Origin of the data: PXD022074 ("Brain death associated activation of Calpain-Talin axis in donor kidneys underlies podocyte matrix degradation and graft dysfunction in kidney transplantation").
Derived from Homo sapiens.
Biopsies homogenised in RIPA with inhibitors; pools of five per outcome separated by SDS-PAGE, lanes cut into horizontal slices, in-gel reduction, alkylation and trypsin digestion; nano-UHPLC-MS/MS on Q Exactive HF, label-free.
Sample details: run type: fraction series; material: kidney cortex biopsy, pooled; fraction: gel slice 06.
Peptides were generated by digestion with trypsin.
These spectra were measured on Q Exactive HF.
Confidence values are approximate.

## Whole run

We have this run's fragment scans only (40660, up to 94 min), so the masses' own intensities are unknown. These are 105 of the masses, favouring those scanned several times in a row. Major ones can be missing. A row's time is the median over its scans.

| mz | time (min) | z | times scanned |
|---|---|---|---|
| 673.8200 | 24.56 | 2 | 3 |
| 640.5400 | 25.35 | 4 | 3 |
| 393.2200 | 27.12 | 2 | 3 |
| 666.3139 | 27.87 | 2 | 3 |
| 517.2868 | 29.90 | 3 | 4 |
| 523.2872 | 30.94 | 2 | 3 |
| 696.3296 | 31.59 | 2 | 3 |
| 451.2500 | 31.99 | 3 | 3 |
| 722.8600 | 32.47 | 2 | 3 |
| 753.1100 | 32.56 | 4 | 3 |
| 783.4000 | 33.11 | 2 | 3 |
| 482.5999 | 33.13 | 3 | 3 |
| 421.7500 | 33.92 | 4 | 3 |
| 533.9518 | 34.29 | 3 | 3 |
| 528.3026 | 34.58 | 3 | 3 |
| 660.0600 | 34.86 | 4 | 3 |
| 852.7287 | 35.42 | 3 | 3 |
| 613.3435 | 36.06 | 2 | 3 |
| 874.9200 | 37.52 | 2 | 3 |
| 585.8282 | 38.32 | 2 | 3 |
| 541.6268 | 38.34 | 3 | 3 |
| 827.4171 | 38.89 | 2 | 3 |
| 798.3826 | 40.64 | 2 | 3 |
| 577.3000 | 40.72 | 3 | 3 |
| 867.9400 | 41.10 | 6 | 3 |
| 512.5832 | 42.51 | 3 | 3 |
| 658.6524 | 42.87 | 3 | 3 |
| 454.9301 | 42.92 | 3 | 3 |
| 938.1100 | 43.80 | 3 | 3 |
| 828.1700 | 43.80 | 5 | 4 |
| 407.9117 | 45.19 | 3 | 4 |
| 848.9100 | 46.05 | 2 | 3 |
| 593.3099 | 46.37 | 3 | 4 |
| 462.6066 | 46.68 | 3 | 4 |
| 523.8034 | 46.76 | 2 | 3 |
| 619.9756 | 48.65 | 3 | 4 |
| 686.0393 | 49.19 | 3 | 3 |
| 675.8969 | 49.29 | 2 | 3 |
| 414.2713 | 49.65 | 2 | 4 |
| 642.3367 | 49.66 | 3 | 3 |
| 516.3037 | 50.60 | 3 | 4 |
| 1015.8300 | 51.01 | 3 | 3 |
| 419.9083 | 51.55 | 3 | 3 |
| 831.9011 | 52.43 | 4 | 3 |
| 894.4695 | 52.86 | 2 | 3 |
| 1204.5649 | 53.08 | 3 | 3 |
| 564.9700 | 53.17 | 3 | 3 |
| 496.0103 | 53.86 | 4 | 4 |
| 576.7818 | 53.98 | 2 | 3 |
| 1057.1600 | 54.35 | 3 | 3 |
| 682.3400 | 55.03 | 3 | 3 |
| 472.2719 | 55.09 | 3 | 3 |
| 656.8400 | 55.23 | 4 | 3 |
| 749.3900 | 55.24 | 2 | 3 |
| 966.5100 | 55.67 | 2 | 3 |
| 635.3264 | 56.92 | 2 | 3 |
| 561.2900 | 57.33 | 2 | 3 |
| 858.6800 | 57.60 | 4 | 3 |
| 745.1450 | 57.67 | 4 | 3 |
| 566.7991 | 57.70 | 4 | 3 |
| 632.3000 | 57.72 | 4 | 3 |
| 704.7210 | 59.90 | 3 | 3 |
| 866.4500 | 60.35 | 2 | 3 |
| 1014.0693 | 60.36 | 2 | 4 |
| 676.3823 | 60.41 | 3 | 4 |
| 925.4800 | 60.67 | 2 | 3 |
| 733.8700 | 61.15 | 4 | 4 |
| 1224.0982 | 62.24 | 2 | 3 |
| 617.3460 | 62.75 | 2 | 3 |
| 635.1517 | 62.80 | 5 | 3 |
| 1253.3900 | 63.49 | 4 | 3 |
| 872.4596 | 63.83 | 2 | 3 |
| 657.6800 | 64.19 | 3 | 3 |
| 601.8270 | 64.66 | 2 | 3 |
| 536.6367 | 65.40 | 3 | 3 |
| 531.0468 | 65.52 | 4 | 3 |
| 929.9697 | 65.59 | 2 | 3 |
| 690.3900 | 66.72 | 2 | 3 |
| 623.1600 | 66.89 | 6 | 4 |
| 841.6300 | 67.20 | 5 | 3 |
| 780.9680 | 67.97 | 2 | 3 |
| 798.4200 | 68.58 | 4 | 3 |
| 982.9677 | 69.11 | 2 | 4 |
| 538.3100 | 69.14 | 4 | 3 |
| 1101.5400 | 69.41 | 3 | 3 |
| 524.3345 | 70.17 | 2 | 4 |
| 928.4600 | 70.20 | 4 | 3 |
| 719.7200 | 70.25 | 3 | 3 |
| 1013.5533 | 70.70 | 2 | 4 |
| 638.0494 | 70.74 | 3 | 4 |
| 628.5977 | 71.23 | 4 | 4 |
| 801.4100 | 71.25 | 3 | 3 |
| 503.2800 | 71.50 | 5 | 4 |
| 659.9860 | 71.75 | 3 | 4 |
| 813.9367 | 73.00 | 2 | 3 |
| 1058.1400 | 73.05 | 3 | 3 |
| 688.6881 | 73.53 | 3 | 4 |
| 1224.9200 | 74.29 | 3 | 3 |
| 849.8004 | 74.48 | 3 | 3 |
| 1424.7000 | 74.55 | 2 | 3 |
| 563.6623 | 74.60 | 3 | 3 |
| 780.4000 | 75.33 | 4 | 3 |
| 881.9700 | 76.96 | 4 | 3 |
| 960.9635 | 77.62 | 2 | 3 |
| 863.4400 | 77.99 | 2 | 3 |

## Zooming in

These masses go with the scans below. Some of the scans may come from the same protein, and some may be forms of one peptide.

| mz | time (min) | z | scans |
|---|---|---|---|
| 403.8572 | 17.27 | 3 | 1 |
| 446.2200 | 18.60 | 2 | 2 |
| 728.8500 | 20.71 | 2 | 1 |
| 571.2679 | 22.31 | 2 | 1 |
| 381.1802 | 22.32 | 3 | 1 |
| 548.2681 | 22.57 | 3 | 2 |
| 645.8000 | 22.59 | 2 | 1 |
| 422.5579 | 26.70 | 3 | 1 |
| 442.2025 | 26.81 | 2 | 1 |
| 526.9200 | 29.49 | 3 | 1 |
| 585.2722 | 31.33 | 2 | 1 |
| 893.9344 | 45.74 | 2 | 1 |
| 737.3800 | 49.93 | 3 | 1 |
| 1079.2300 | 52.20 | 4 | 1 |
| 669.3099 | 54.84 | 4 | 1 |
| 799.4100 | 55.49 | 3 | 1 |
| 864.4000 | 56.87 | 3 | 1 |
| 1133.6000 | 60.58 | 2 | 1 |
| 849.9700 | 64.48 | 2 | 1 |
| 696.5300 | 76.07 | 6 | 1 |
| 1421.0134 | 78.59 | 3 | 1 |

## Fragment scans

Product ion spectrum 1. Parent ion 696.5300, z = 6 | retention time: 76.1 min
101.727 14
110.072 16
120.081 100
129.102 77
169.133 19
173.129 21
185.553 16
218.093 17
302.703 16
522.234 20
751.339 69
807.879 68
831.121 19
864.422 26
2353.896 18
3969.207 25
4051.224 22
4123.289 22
Match: IKFDDVVQAIKDHAFVTSSFPVILSIEEHC[Carbamidomethyl]SVEQQR at M+2
Estimated confidence: uncertain, 55%
Fragment annotation:
- imm H, 110.072
- imm F, 120.081
- y8^2, 522.234
- y12^2, 751.339
- y13^2, 807.879
- y14^2, 864.422

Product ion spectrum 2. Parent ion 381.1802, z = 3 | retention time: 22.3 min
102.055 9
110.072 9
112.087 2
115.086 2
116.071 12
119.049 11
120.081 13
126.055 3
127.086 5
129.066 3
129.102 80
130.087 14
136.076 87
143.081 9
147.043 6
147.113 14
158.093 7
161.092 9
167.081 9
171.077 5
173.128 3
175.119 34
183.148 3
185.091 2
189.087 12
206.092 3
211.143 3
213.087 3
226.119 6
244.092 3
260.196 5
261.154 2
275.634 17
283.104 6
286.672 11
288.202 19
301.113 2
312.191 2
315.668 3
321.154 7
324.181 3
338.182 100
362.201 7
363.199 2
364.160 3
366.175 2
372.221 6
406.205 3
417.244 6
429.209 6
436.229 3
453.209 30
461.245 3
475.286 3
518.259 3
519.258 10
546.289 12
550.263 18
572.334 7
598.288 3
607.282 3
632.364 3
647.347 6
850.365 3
Match: YKNEGPDYR
Estimated confidence: secure, 99%
Fragment annotation:
- imm E, 102.055
- imm R-NH3, 112.087
- imm Y, 136.076
- y1-NH3, 158.093
- y1, 175.119
- int(PD-CO), 185.091
- int(PD), 213.087
- int(NE), 244.092
- y4^2, 275.634
- int(NEG-H2O), 283.104
- int(NEG), 301.113
- y2-NH3, 321.154
- y2, 338.182
- b3, 406.205
- int(KNEG), 429.209
- y3, 453.209
- y4, 550.263
- y5, 607.282
- y7, 850.365

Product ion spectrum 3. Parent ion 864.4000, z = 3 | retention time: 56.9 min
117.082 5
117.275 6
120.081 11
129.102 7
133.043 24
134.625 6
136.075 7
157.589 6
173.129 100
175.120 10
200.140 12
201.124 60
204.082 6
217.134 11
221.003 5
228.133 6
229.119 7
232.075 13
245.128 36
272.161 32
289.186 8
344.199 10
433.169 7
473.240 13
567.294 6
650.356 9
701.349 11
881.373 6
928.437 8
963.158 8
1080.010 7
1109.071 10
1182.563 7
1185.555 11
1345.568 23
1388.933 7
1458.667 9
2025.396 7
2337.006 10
Match: SIAC[Carbamidomethyl]PFVEVEIC[Carbamidomethyl]GAEYDNNKFK at M+1
Estimated confidence: probable, 90%
Fragment annotation:
- imm F, 120.081
- y1-H2O, 129.102
- imm C(cam), 133.043
- imm Y, 136.075
- a2, 173.129
- b2, 201.124
- int(AC[Carbamidomethyl]-CO), 204.082
- int(PF-CO), 217.134
- int(VE), 229.119
- int(AC[Carbamidomethyl]), 232.075
- int(PF), 245.128
- b3, 272.161
- int(PFV), 344.199
- int(PFVE), 473.240
- y5, 650.356
- int(PFVEVE), 701.349
- y18^2, 1080.010
- y10, 1185.555
- y12, 1458.667

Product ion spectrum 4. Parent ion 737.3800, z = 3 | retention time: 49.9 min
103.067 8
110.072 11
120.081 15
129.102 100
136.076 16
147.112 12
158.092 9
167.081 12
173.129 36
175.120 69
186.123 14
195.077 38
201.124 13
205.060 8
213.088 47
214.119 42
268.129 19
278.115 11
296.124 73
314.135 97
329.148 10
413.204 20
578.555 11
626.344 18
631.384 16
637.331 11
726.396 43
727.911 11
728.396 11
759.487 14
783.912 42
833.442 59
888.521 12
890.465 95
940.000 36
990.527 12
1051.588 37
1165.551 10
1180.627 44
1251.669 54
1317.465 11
Match: [Acetyl]-STTVNVDSLAEYEKSQIKR
Estimated confidence: secure, 99%
Fragment annotation:
- imm Y, 136.076
- y1-NH3, 158.092
- int(TV-CO), 173.129
- y1, 175.120
- int(VN-CO), 186.123
- int(TV), 201.124
- b2-H2O, 213.088
- int(VN), 214.119
- b3-H2O, 314.135
- int(NVD), 329.148
- b4-H2O, 413.204
- y10^2, 626.344
- y5, 631.384
- y12^2, 726.396
- y6, 759.487
- y13^2, 783.912
- y14^2, 833.442
- y7, 888.521
- y15^2, 890.465
- y16^2, 940.000
- y17^2, 990.527
- y8, 1051.588
- y9, 1180.627
- y10, 1251.669

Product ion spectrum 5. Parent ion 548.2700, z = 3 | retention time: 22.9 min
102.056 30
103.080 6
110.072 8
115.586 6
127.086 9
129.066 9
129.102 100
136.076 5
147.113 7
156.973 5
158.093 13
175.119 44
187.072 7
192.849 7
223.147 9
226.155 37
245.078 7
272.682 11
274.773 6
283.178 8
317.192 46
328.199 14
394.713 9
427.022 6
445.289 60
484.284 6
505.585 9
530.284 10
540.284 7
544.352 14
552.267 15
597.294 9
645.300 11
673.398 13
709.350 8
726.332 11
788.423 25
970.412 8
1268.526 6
Match: AGPKADGEEDEVKAAR
Estimated confidence: probable, 90%
Fragment annotation:
- imm E, 102.056
- b2, 129.066
- y1-NH3, 158.093
- y1, 175.119
- int(AD), 187.072
- y4^2, 223.147
- int(PK), 226.155
- int(ED), 245.078
- y5^2, 272.682
- int(GPK), 283.178
- y3, 317.192
- y6-H2O^2, 328.199
- y7^2, 394.713
- y4, 445.289
- y14^3, 505.585
- b6, 540.284
- y5, 544.352
- y10^2, 552.267
- b7, 597.294
- y12^2, 645.300
- y6, 673.398
- y13^2, 709.350
- b8, 726.332
- y7, 788.423
- b10, 970.412

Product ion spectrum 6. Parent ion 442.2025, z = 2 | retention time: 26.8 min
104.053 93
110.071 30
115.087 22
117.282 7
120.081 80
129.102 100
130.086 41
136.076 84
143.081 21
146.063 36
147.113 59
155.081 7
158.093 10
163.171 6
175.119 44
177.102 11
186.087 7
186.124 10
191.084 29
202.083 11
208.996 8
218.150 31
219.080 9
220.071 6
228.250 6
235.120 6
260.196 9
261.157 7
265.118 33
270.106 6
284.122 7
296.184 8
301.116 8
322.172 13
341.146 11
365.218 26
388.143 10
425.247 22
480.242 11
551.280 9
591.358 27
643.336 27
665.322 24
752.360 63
Match: MSNADFAK
Estimated confidence: secure, 99%
Fragment annotation:
- imm M, 104.053
- imm F, 120.081
- y1-H2O, 129.102
- y1-NH3, 130.086
- y1, 147.113
- int(NA-CO), 158.093
- int(NA), 186.087
- a2, 191.084
- int(SN), 202.083
- y2, 218.150
- b2, 219.080
- int(NAD), 301.116
- y3, 365.218
- int(SNAD), 388.143
- y4, 480.242
- y5, 551.280
- y6, 665.322
- y7, 752.360

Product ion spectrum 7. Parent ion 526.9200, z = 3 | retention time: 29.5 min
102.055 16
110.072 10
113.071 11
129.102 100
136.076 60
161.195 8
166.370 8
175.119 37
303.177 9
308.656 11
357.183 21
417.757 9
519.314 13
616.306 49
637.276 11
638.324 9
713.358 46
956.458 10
Match: TEKYDPMPPESQR at M+1
Estimated confidence: probable, 90%
Fragment annotation:
- imm E, 102.055
- imm Y, 136.076
- y1, 175.119
- y2, 303.177
- y5^2, 308.656
- y6^2, 357.183
- y5, 616.306
- y6, 713.358

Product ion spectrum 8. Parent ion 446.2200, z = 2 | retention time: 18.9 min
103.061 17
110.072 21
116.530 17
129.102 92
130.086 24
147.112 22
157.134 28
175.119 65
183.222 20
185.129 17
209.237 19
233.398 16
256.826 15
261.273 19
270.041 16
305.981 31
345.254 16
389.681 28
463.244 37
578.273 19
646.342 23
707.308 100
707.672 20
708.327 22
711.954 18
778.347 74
Match: LAEDC[Carbamidomethyl]KR
Estimated confidence: secure, 99%
Fragment annotation:
- a2, 157.134
- y1, 175.119
- b2, 185.129
- y6^2, 389.681
- y3, 463.244
- y4, 578.273
- y5, 707.308
- y6, 778.347

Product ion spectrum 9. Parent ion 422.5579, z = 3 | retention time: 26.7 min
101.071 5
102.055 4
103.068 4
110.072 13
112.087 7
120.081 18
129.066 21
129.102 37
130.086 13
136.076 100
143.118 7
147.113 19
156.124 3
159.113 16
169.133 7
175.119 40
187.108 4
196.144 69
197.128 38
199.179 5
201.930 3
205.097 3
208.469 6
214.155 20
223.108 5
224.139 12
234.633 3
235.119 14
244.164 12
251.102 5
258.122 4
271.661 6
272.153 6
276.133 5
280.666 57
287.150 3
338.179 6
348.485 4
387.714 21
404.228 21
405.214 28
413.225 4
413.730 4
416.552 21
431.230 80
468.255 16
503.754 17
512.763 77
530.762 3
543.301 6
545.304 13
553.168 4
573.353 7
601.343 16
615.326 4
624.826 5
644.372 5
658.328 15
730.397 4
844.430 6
Match: QIYSVDQTRR
Estimated confidence: secure, 99%
Fragment annotation:
- a1, 101.071
- imm R-NH3, 112.087
- imm Y, 136.076
- int(SV-CO), 159.113
- y1, 175.119
- int(SV), 187.108
- a2, 214.155
- int(YS-CO), 223.108
- b2-H2O, 224.139
- int(YS), 251.102
- y4-H2O^2, 271.661
- y4-NH3^2, 272.153
- y4^2, 280.666
- y5^2, 338.179
- y6^2, 387.714
- b3, 405.214
- p-H2O^3, 416.552
- y7^2, 431.230
- y8-H2O^2, 503.754
- y8^2, 512.763
- y4-NH3, 543.301
- y5-NH3, 658.328
- y7-NH3, 844.430

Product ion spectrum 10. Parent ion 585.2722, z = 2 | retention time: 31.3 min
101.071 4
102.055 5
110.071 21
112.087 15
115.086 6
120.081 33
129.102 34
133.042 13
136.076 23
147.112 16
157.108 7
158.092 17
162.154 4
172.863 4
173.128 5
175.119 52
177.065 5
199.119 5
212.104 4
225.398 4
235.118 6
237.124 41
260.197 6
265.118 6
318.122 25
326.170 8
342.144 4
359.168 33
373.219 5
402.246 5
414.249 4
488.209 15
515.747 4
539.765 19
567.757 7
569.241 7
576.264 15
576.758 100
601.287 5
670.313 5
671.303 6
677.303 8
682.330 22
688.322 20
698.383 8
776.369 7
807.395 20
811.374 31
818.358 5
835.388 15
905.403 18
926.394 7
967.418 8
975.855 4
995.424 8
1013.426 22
Match: RSDELSFC[Carbamidomethyl]R
Estimated confidence: secure, 99%
Fragment annotation:
- imm E, 102.055
- imm R-NH3, 112.087
- imm F, 120.081
- imm C(cam), 133.042
- y1-H2O, 157.108
- y1-NH3, 158.092
- y1, 175.119
- y2-NH3, 318.122
- b3-NH3, 342.144
- b3, 359.168
- b4, 488.209
- y4, 569.241
- p-H2O^2, 576.264
- p-NH3^2, 576.758
- b5, 601.287
- b6-H2O, 670.313
- b6-NH3, 671.303
- y5, 682.330
- b6, 688.322
- a7, 807.395
- y6, 811.374
- b7-NH3, 818.358
- b7, 835.388
- y7, 926.394
- a8, 967.418
- b8, 995.424
- y8, 1013.426

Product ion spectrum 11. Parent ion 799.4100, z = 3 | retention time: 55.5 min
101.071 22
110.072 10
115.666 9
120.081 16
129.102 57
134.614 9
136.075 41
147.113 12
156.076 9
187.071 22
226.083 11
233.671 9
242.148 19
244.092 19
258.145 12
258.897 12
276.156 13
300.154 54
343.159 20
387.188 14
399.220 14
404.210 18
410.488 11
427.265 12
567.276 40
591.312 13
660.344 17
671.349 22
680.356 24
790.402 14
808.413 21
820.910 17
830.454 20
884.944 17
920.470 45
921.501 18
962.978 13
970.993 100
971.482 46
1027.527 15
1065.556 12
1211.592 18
Match: DALVKEFSVNENQLQLYQEK at M+1
Estimated confidence: favoured, 70%
Other possibilities: DALVKEFSVN[Deamidated]ENQLQLYQEK (outside chance, 15%); DALVKEFSVNEN[Deamidated]QLQLYQEK (outside chance, 10%)
The 1 Da shift has two readings: isotope or deamidation.
Fragment annotation, taking the likeliest candidate:
- imm Q, 101.071
- imm F, 120.081
- y1-H2O, 129.102
- imm Y, 136.075
- y1, 147.113
- b2, 187.071
- y2-H2O, 258.145
- y2, 276.156
- b3, 300.154
- int(VNE), 343.159
- y3-NH3, 387.188
- b4, 399.220
- y3, 404.210
- y4, 567.276
- y5, 680.356
- y6-H2O, 790.402
- y6, 808.413
- y7, 921.501

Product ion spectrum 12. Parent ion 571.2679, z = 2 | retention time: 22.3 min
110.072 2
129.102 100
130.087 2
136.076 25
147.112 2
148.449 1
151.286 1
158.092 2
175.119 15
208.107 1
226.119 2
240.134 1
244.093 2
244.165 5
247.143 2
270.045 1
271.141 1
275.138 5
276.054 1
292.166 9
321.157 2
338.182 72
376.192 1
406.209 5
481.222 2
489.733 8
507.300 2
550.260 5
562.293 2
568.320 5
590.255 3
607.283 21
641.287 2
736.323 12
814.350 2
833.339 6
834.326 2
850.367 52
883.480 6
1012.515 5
The same neutral mass as scan 2, at another charge and at about the same time. Recurring here: scan 2's b3, y1, y2, y4, y5 and y7.
Match: YKNEGPDYR
Estimated confidence: secure, 99%
Fragment annotation:
- imm Y, 136.076
- y1-NH3, 158.092
- y1, 175.119
- int(NE), 244.093
- b2-NH3, 275.138
- b2, 292.166
- y2-NH3, 321.157
- y2, 338.182
- b3, 406.209
- y8-NH3^2, 481.222
- y8^2, 489.733
- y4, 550.260
- y5-NH3, 590.255
- y5, 607.283
- y6, 736.323
- y7-NH3, 833.339
- y7, 850.367

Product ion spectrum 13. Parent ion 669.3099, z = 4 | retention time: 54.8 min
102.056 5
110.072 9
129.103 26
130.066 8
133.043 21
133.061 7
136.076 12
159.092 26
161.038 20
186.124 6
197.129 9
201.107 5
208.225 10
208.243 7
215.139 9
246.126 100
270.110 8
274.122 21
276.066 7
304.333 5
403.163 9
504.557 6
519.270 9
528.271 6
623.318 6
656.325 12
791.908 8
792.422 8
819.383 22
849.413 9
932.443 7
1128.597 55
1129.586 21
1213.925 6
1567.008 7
Match: C[Carbamidomethyl]IELDC[Carbamidomethyl]WDGPDGKPVIYHGWTR
Estimated confidence: probable, 90%
Fragment annotation:
- imm E, 102.056
- imm H, 110.072
- a1, 133.043
- imm Y, 136.076
- imm W, 159.092
- int(GK), 186.124
- int(PV), 197.129
- a2, 246.126
- int(DGP), 270.110
- b2, 274.122
- int(DC[Carbamidomethyl]), 276.066
- b3, 403.163
- y4, 519.270
- y14^3, 528.271
- y5, 656.325
- y14^2, 791.908
- y6, 819.383
- y15^2, 849.413
- y9, 1128.597

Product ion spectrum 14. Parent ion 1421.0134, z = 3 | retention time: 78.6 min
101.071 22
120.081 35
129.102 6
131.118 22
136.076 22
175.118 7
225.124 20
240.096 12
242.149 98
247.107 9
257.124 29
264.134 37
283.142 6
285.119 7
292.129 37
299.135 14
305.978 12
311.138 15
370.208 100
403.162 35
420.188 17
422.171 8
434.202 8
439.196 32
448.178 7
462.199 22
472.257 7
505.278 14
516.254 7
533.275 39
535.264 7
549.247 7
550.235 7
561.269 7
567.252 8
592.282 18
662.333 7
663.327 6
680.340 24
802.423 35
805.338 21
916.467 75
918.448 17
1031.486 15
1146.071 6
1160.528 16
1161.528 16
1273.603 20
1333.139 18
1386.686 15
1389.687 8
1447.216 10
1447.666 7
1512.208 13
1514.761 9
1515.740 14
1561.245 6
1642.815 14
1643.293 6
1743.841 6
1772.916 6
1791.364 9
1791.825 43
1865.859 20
Match: IQQYFPSNYVEDISTADFEELEKQIIEDNPLGSLC[Carbamidomethyl]R
Estimated confidence: probable, 90%
Fragment annotation:
- imm Q, 101.071
- imm F, 120.081
- imm Y, 136.076
- y1, 175.118
- b2-NH3, 225.124
- b2, 242.149
- int(QQ), 257.124
- int(QY-CO), 264.134
- int(YF-CO), 283.142
- int(QY), 292.129
- int(PSN), 299.135
- int(YF), 311.138
- b3, 370.208
- int(QQY), 420.188
- int(QYF), 439.196
- int(PSNY), 462.199
- a4, 505.278
- y9^2, 516.254
- b4, 533.275
- y4, 535.264
- int(PSNYV), 561.269
- int(QQYF), 567.252
- y5, 592.282
- b5-H2O, 662.333
- b5, 680.340
- y7, 802.423
- y8, 916.467
- y9, 1031.486
- y10, 1160.528
- y10 iso1, 1161.528
- y11, 1273.603
- y12, 1386.686
- y13, 1514.761
- y31^2, 1791.364

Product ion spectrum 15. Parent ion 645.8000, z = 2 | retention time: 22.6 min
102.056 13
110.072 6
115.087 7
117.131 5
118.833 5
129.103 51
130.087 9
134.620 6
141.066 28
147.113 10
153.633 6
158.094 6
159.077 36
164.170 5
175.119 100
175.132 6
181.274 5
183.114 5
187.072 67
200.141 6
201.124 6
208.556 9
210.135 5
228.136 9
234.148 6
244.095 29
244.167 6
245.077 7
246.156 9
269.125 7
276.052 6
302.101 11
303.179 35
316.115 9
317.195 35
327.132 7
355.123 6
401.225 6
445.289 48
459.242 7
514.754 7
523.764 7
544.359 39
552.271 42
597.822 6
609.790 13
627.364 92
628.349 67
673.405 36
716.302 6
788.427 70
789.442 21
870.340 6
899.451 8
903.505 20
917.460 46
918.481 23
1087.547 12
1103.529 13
Match: ADGEEDEVKAAR at M+1
Estimated confidence: secure, 99%
Fragment annotation:
- imm E, 102.056
- y1-NH3, 158.094
- a2, 159.077
- y1, 175.119
- b2, 187.072
- int(KA), 200.141
- b3, 244.095
- int(ED), 245.077
- y2, 246.156
- int(DGE), 302.101
- int(GEE), 316.115
- y3, 317.195
- b4-H2O, 355.123
- y4, 445.289
- y8^2, 459.242
- y9-H2O^2, 514.754
- y9^2, 523.764
- y5, 544.359
- y10^2, 552.271
- y11^2, 609.790
- y6, 673.405
- y7, 788.427
- y8-H2O, 899.451
- y8, 917.460
- y10, 1103.529

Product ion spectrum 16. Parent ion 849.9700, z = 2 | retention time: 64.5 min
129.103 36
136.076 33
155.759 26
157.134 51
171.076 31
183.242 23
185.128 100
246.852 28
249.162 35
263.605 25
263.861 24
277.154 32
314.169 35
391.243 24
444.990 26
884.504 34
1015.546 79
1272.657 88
Match: ALELGTVMTVFSFRK
Estimated confidence: probable, 90%
Fragment annotation:
- y1-H2O, 129.103
- a2, 157.134
- b2, 185.128
- b3, 314.169
- y7, 884.504
- b10, 1015.546
- y11, 1272.657

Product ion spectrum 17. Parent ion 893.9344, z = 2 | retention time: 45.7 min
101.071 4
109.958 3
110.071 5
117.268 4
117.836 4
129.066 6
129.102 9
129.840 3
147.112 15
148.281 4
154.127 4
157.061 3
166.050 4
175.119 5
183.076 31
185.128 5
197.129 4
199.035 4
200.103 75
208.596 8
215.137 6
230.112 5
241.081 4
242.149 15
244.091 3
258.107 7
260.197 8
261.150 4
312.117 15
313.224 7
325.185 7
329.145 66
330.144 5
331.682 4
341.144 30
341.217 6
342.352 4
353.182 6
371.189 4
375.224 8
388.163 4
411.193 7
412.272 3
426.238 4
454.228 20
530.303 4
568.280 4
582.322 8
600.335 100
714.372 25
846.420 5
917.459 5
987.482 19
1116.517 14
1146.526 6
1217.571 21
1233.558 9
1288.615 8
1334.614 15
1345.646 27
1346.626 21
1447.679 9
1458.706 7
Match: AQELGATEC[Carbamidomethyl]LNPQDLK
Estimated confidence: secure, 99%
Fragment annotation:
- imm Q, 101.071
- int(GA), 129.066
- y1-H2O, 129.102
- y1, 147.112
- b2-NH3, 183.076
- b2, 200.103
- int(GAT), 230.112
- int(LGA), 242.149
- int(QD), 244.091
- int(QE), 258.107
- y2, 260.197
- b3-NH3, 312.117
- int(LNP), 325.185
- b3, 329.145
- int(PQD), 341.144
- int(QEL-H2O), 353.182
- int(QEL), 371.189
- y3, 375.224
- int(C[Carbamidomethyl]LN), 388.163
- int(PQDL), 454.228
- y5-H2O, 582.322
- y5, 600.335
- y6, 714.372
- y8, 987.482
- y9, 1116.517
- y10, 1217.571
- y11, 1288.615
- y12, 1345.646
- y13, 1458.706

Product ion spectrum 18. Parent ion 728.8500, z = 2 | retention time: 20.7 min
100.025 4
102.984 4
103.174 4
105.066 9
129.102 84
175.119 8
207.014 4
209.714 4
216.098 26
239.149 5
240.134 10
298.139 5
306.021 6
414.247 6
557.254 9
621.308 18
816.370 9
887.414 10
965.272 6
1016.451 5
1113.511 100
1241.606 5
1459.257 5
Match: SQKPEAGGC[Carbamidomethyl]GAPAAR
Estimated confidence: secure, 99%
Fragment annotation:
- y1, 175.119
- b2, 216.098
- int(APA), 240.134
- int(PEA), 298.139
- y4, 414.247
- y12^2, 557.254
- y13^2, 621.308
- y9, 816.370
- y10, 887.414
- y11, 1016.451
- y12, 1113.511
- y13, 1241.606

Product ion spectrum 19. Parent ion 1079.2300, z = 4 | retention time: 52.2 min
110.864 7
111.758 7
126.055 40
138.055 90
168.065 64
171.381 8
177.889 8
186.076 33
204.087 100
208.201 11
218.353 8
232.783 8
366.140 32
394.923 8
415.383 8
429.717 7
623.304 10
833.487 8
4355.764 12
Match: unknown

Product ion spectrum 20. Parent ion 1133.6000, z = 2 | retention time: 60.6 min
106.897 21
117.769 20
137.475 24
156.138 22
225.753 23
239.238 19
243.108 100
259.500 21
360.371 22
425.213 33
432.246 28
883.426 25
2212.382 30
Match: NQSIAIELSDLVVYC[Carbamidomethyl]KPTSK at M+1
Estimated confidence: uncertain, 60%
Fragment annotation:
- b2, 243.108
- b4-H2O, 425.213
- y4, 432.246
- y7, 883.426

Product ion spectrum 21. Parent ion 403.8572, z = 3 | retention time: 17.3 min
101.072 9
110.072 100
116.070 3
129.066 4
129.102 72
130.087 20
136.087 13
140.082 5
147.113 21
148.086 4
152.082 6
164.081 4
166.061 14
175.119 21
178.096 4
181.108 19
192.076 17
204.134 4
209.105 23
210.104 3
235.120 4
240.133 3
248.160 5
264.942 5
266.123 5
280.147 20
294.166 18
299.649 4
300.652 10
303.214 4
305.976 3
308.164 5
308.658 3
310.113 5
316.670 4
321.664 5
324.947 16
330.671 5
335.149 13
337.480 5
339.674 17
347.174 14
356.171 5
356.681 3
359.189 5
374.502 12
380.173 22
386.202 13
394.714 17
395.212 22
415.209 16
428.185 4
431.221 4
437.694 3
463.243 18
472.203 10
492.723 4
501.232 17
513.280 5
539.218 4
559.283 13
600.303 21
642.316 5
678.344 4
Match: AHGDTQHC[Carbamidomethyl]RK
Estimated confidence: secure, 99%
Fragment annotation:
- imm Q, 101.072
- imm H, 110.072
- y1-H2O, 129.102
- y1-NH3, 130.087
- y1, 147.113
- a2, 181.108
- b2, 209.105
- b3, 266.123
- y4^2, 300.652
- y2, 303.214
- int(HGD), 310.113
- y5-NH3^2, 356.171
- y9^3, 380.173
- y6^2, 415.209
- y3, 463.243
- y8-NH3^2, 492.723
- y8^2, 501.232
- y4, 600.303

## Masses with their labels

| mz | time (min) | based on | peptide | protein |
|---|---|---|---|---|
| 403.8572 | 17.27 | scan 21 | AHGDTQHC[Carbamidomethyl]RK | SART3 |
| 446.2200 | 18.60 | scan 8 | LAEDC[Carbamidomethyl]KR | CC2D1A (or a close relative) |
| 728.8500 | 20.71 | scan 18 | SQKPEAGGC[Carbamidomethyl]GAPAAR | TBC1D4 |
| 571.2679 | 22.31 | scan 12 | YKNEGPDYR | PLEKHA5 |
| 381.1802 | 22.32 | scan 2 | YKNEGPDYR | PLEKHA5 |
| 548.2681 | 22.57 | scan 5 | AGPKADGEEDEVKAAR | SART3 |
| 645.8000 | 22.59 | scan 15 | ADGEEDEVKAAR at M+1 | SART3 |
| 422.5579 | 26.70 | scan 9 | QIYSVDQTRR | PLCG2 |
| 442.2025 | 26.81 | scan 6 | MSNADFAK | SART3 |
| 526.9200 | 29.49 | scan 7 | TEKYDPMPPESQR at M+1 | PLCG2 |
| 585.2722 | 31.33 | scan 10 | RSDELSFC[Carbamidomethyl]R | PLCG2 |
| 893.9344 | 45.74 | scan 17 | AQELGATEC[Carbamidomethyl]LNPQDLK | ADH6 |
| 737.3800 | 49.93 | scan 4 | [Acetyl]-STTVNVDSLAEYEKSQIKR | PLCG2 |
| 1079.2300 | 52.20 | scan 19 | no label | - |
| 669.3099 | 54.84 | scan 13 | C[Carbamidomethyl]IELDC[Carbamidomethyl]WDGPDGKPVIYHGWTR | PLCG2 |
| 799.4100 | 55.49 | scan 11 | DALVKEFSVNENQLQLYQEK at M+1 (uncertain) | PLCG2 |
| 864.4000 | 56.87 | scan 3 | SIAC[Carbamidomethyl]PFVEVEIC[Carbamidomethyl]GAEYDNNKFK at M+1 | PLCG2 |
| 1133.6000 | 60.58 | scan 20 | NQSIAIELSDLVVYC[Carbamidomethyl]KPTSK at M+1 (uncertain) | PLCG2, if the peptide is right |
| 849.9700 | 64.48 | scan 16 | ALELGTVMTVFSFRK | PLCG2 |
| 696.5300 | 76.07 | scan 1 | IKFDDVVQAIKDHAFVTSSFPVILSIEEHC[Carbamidomethyl]SVEQQR at M+2 (uncertain) | PLCG2, if the peptide is right |
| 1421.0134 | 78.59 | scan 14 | IQQYFPSNYVEDISTADFEELEKQIIEDNPLGSLC[Carbamidomethyl]R | PLCG2 |

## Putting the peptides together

- Scans 3, 4, 7, 9, 10, 11, 13, 14 and 16: 9 peptides of 1-phosphatidylinositol 4,5-bisphosphate phosphodiesterase gamma-2 (PLCG2, P16885). These scans cover residues 2-35, 149-158, 355-376, 784-792, 815-850, 1045-1057, 1079-1100 and 1229-1248 of its 1265 residues. Scans 1 and 20 may belong here too.
- Scans 5, 6, 15 and 21: 4 peptides of Spliceosome associated factor 3, U4/U6 recycling protein (SART3, Q15020). These scans cover residues 18-33, 520-529 and 951-958 of its 963 residues.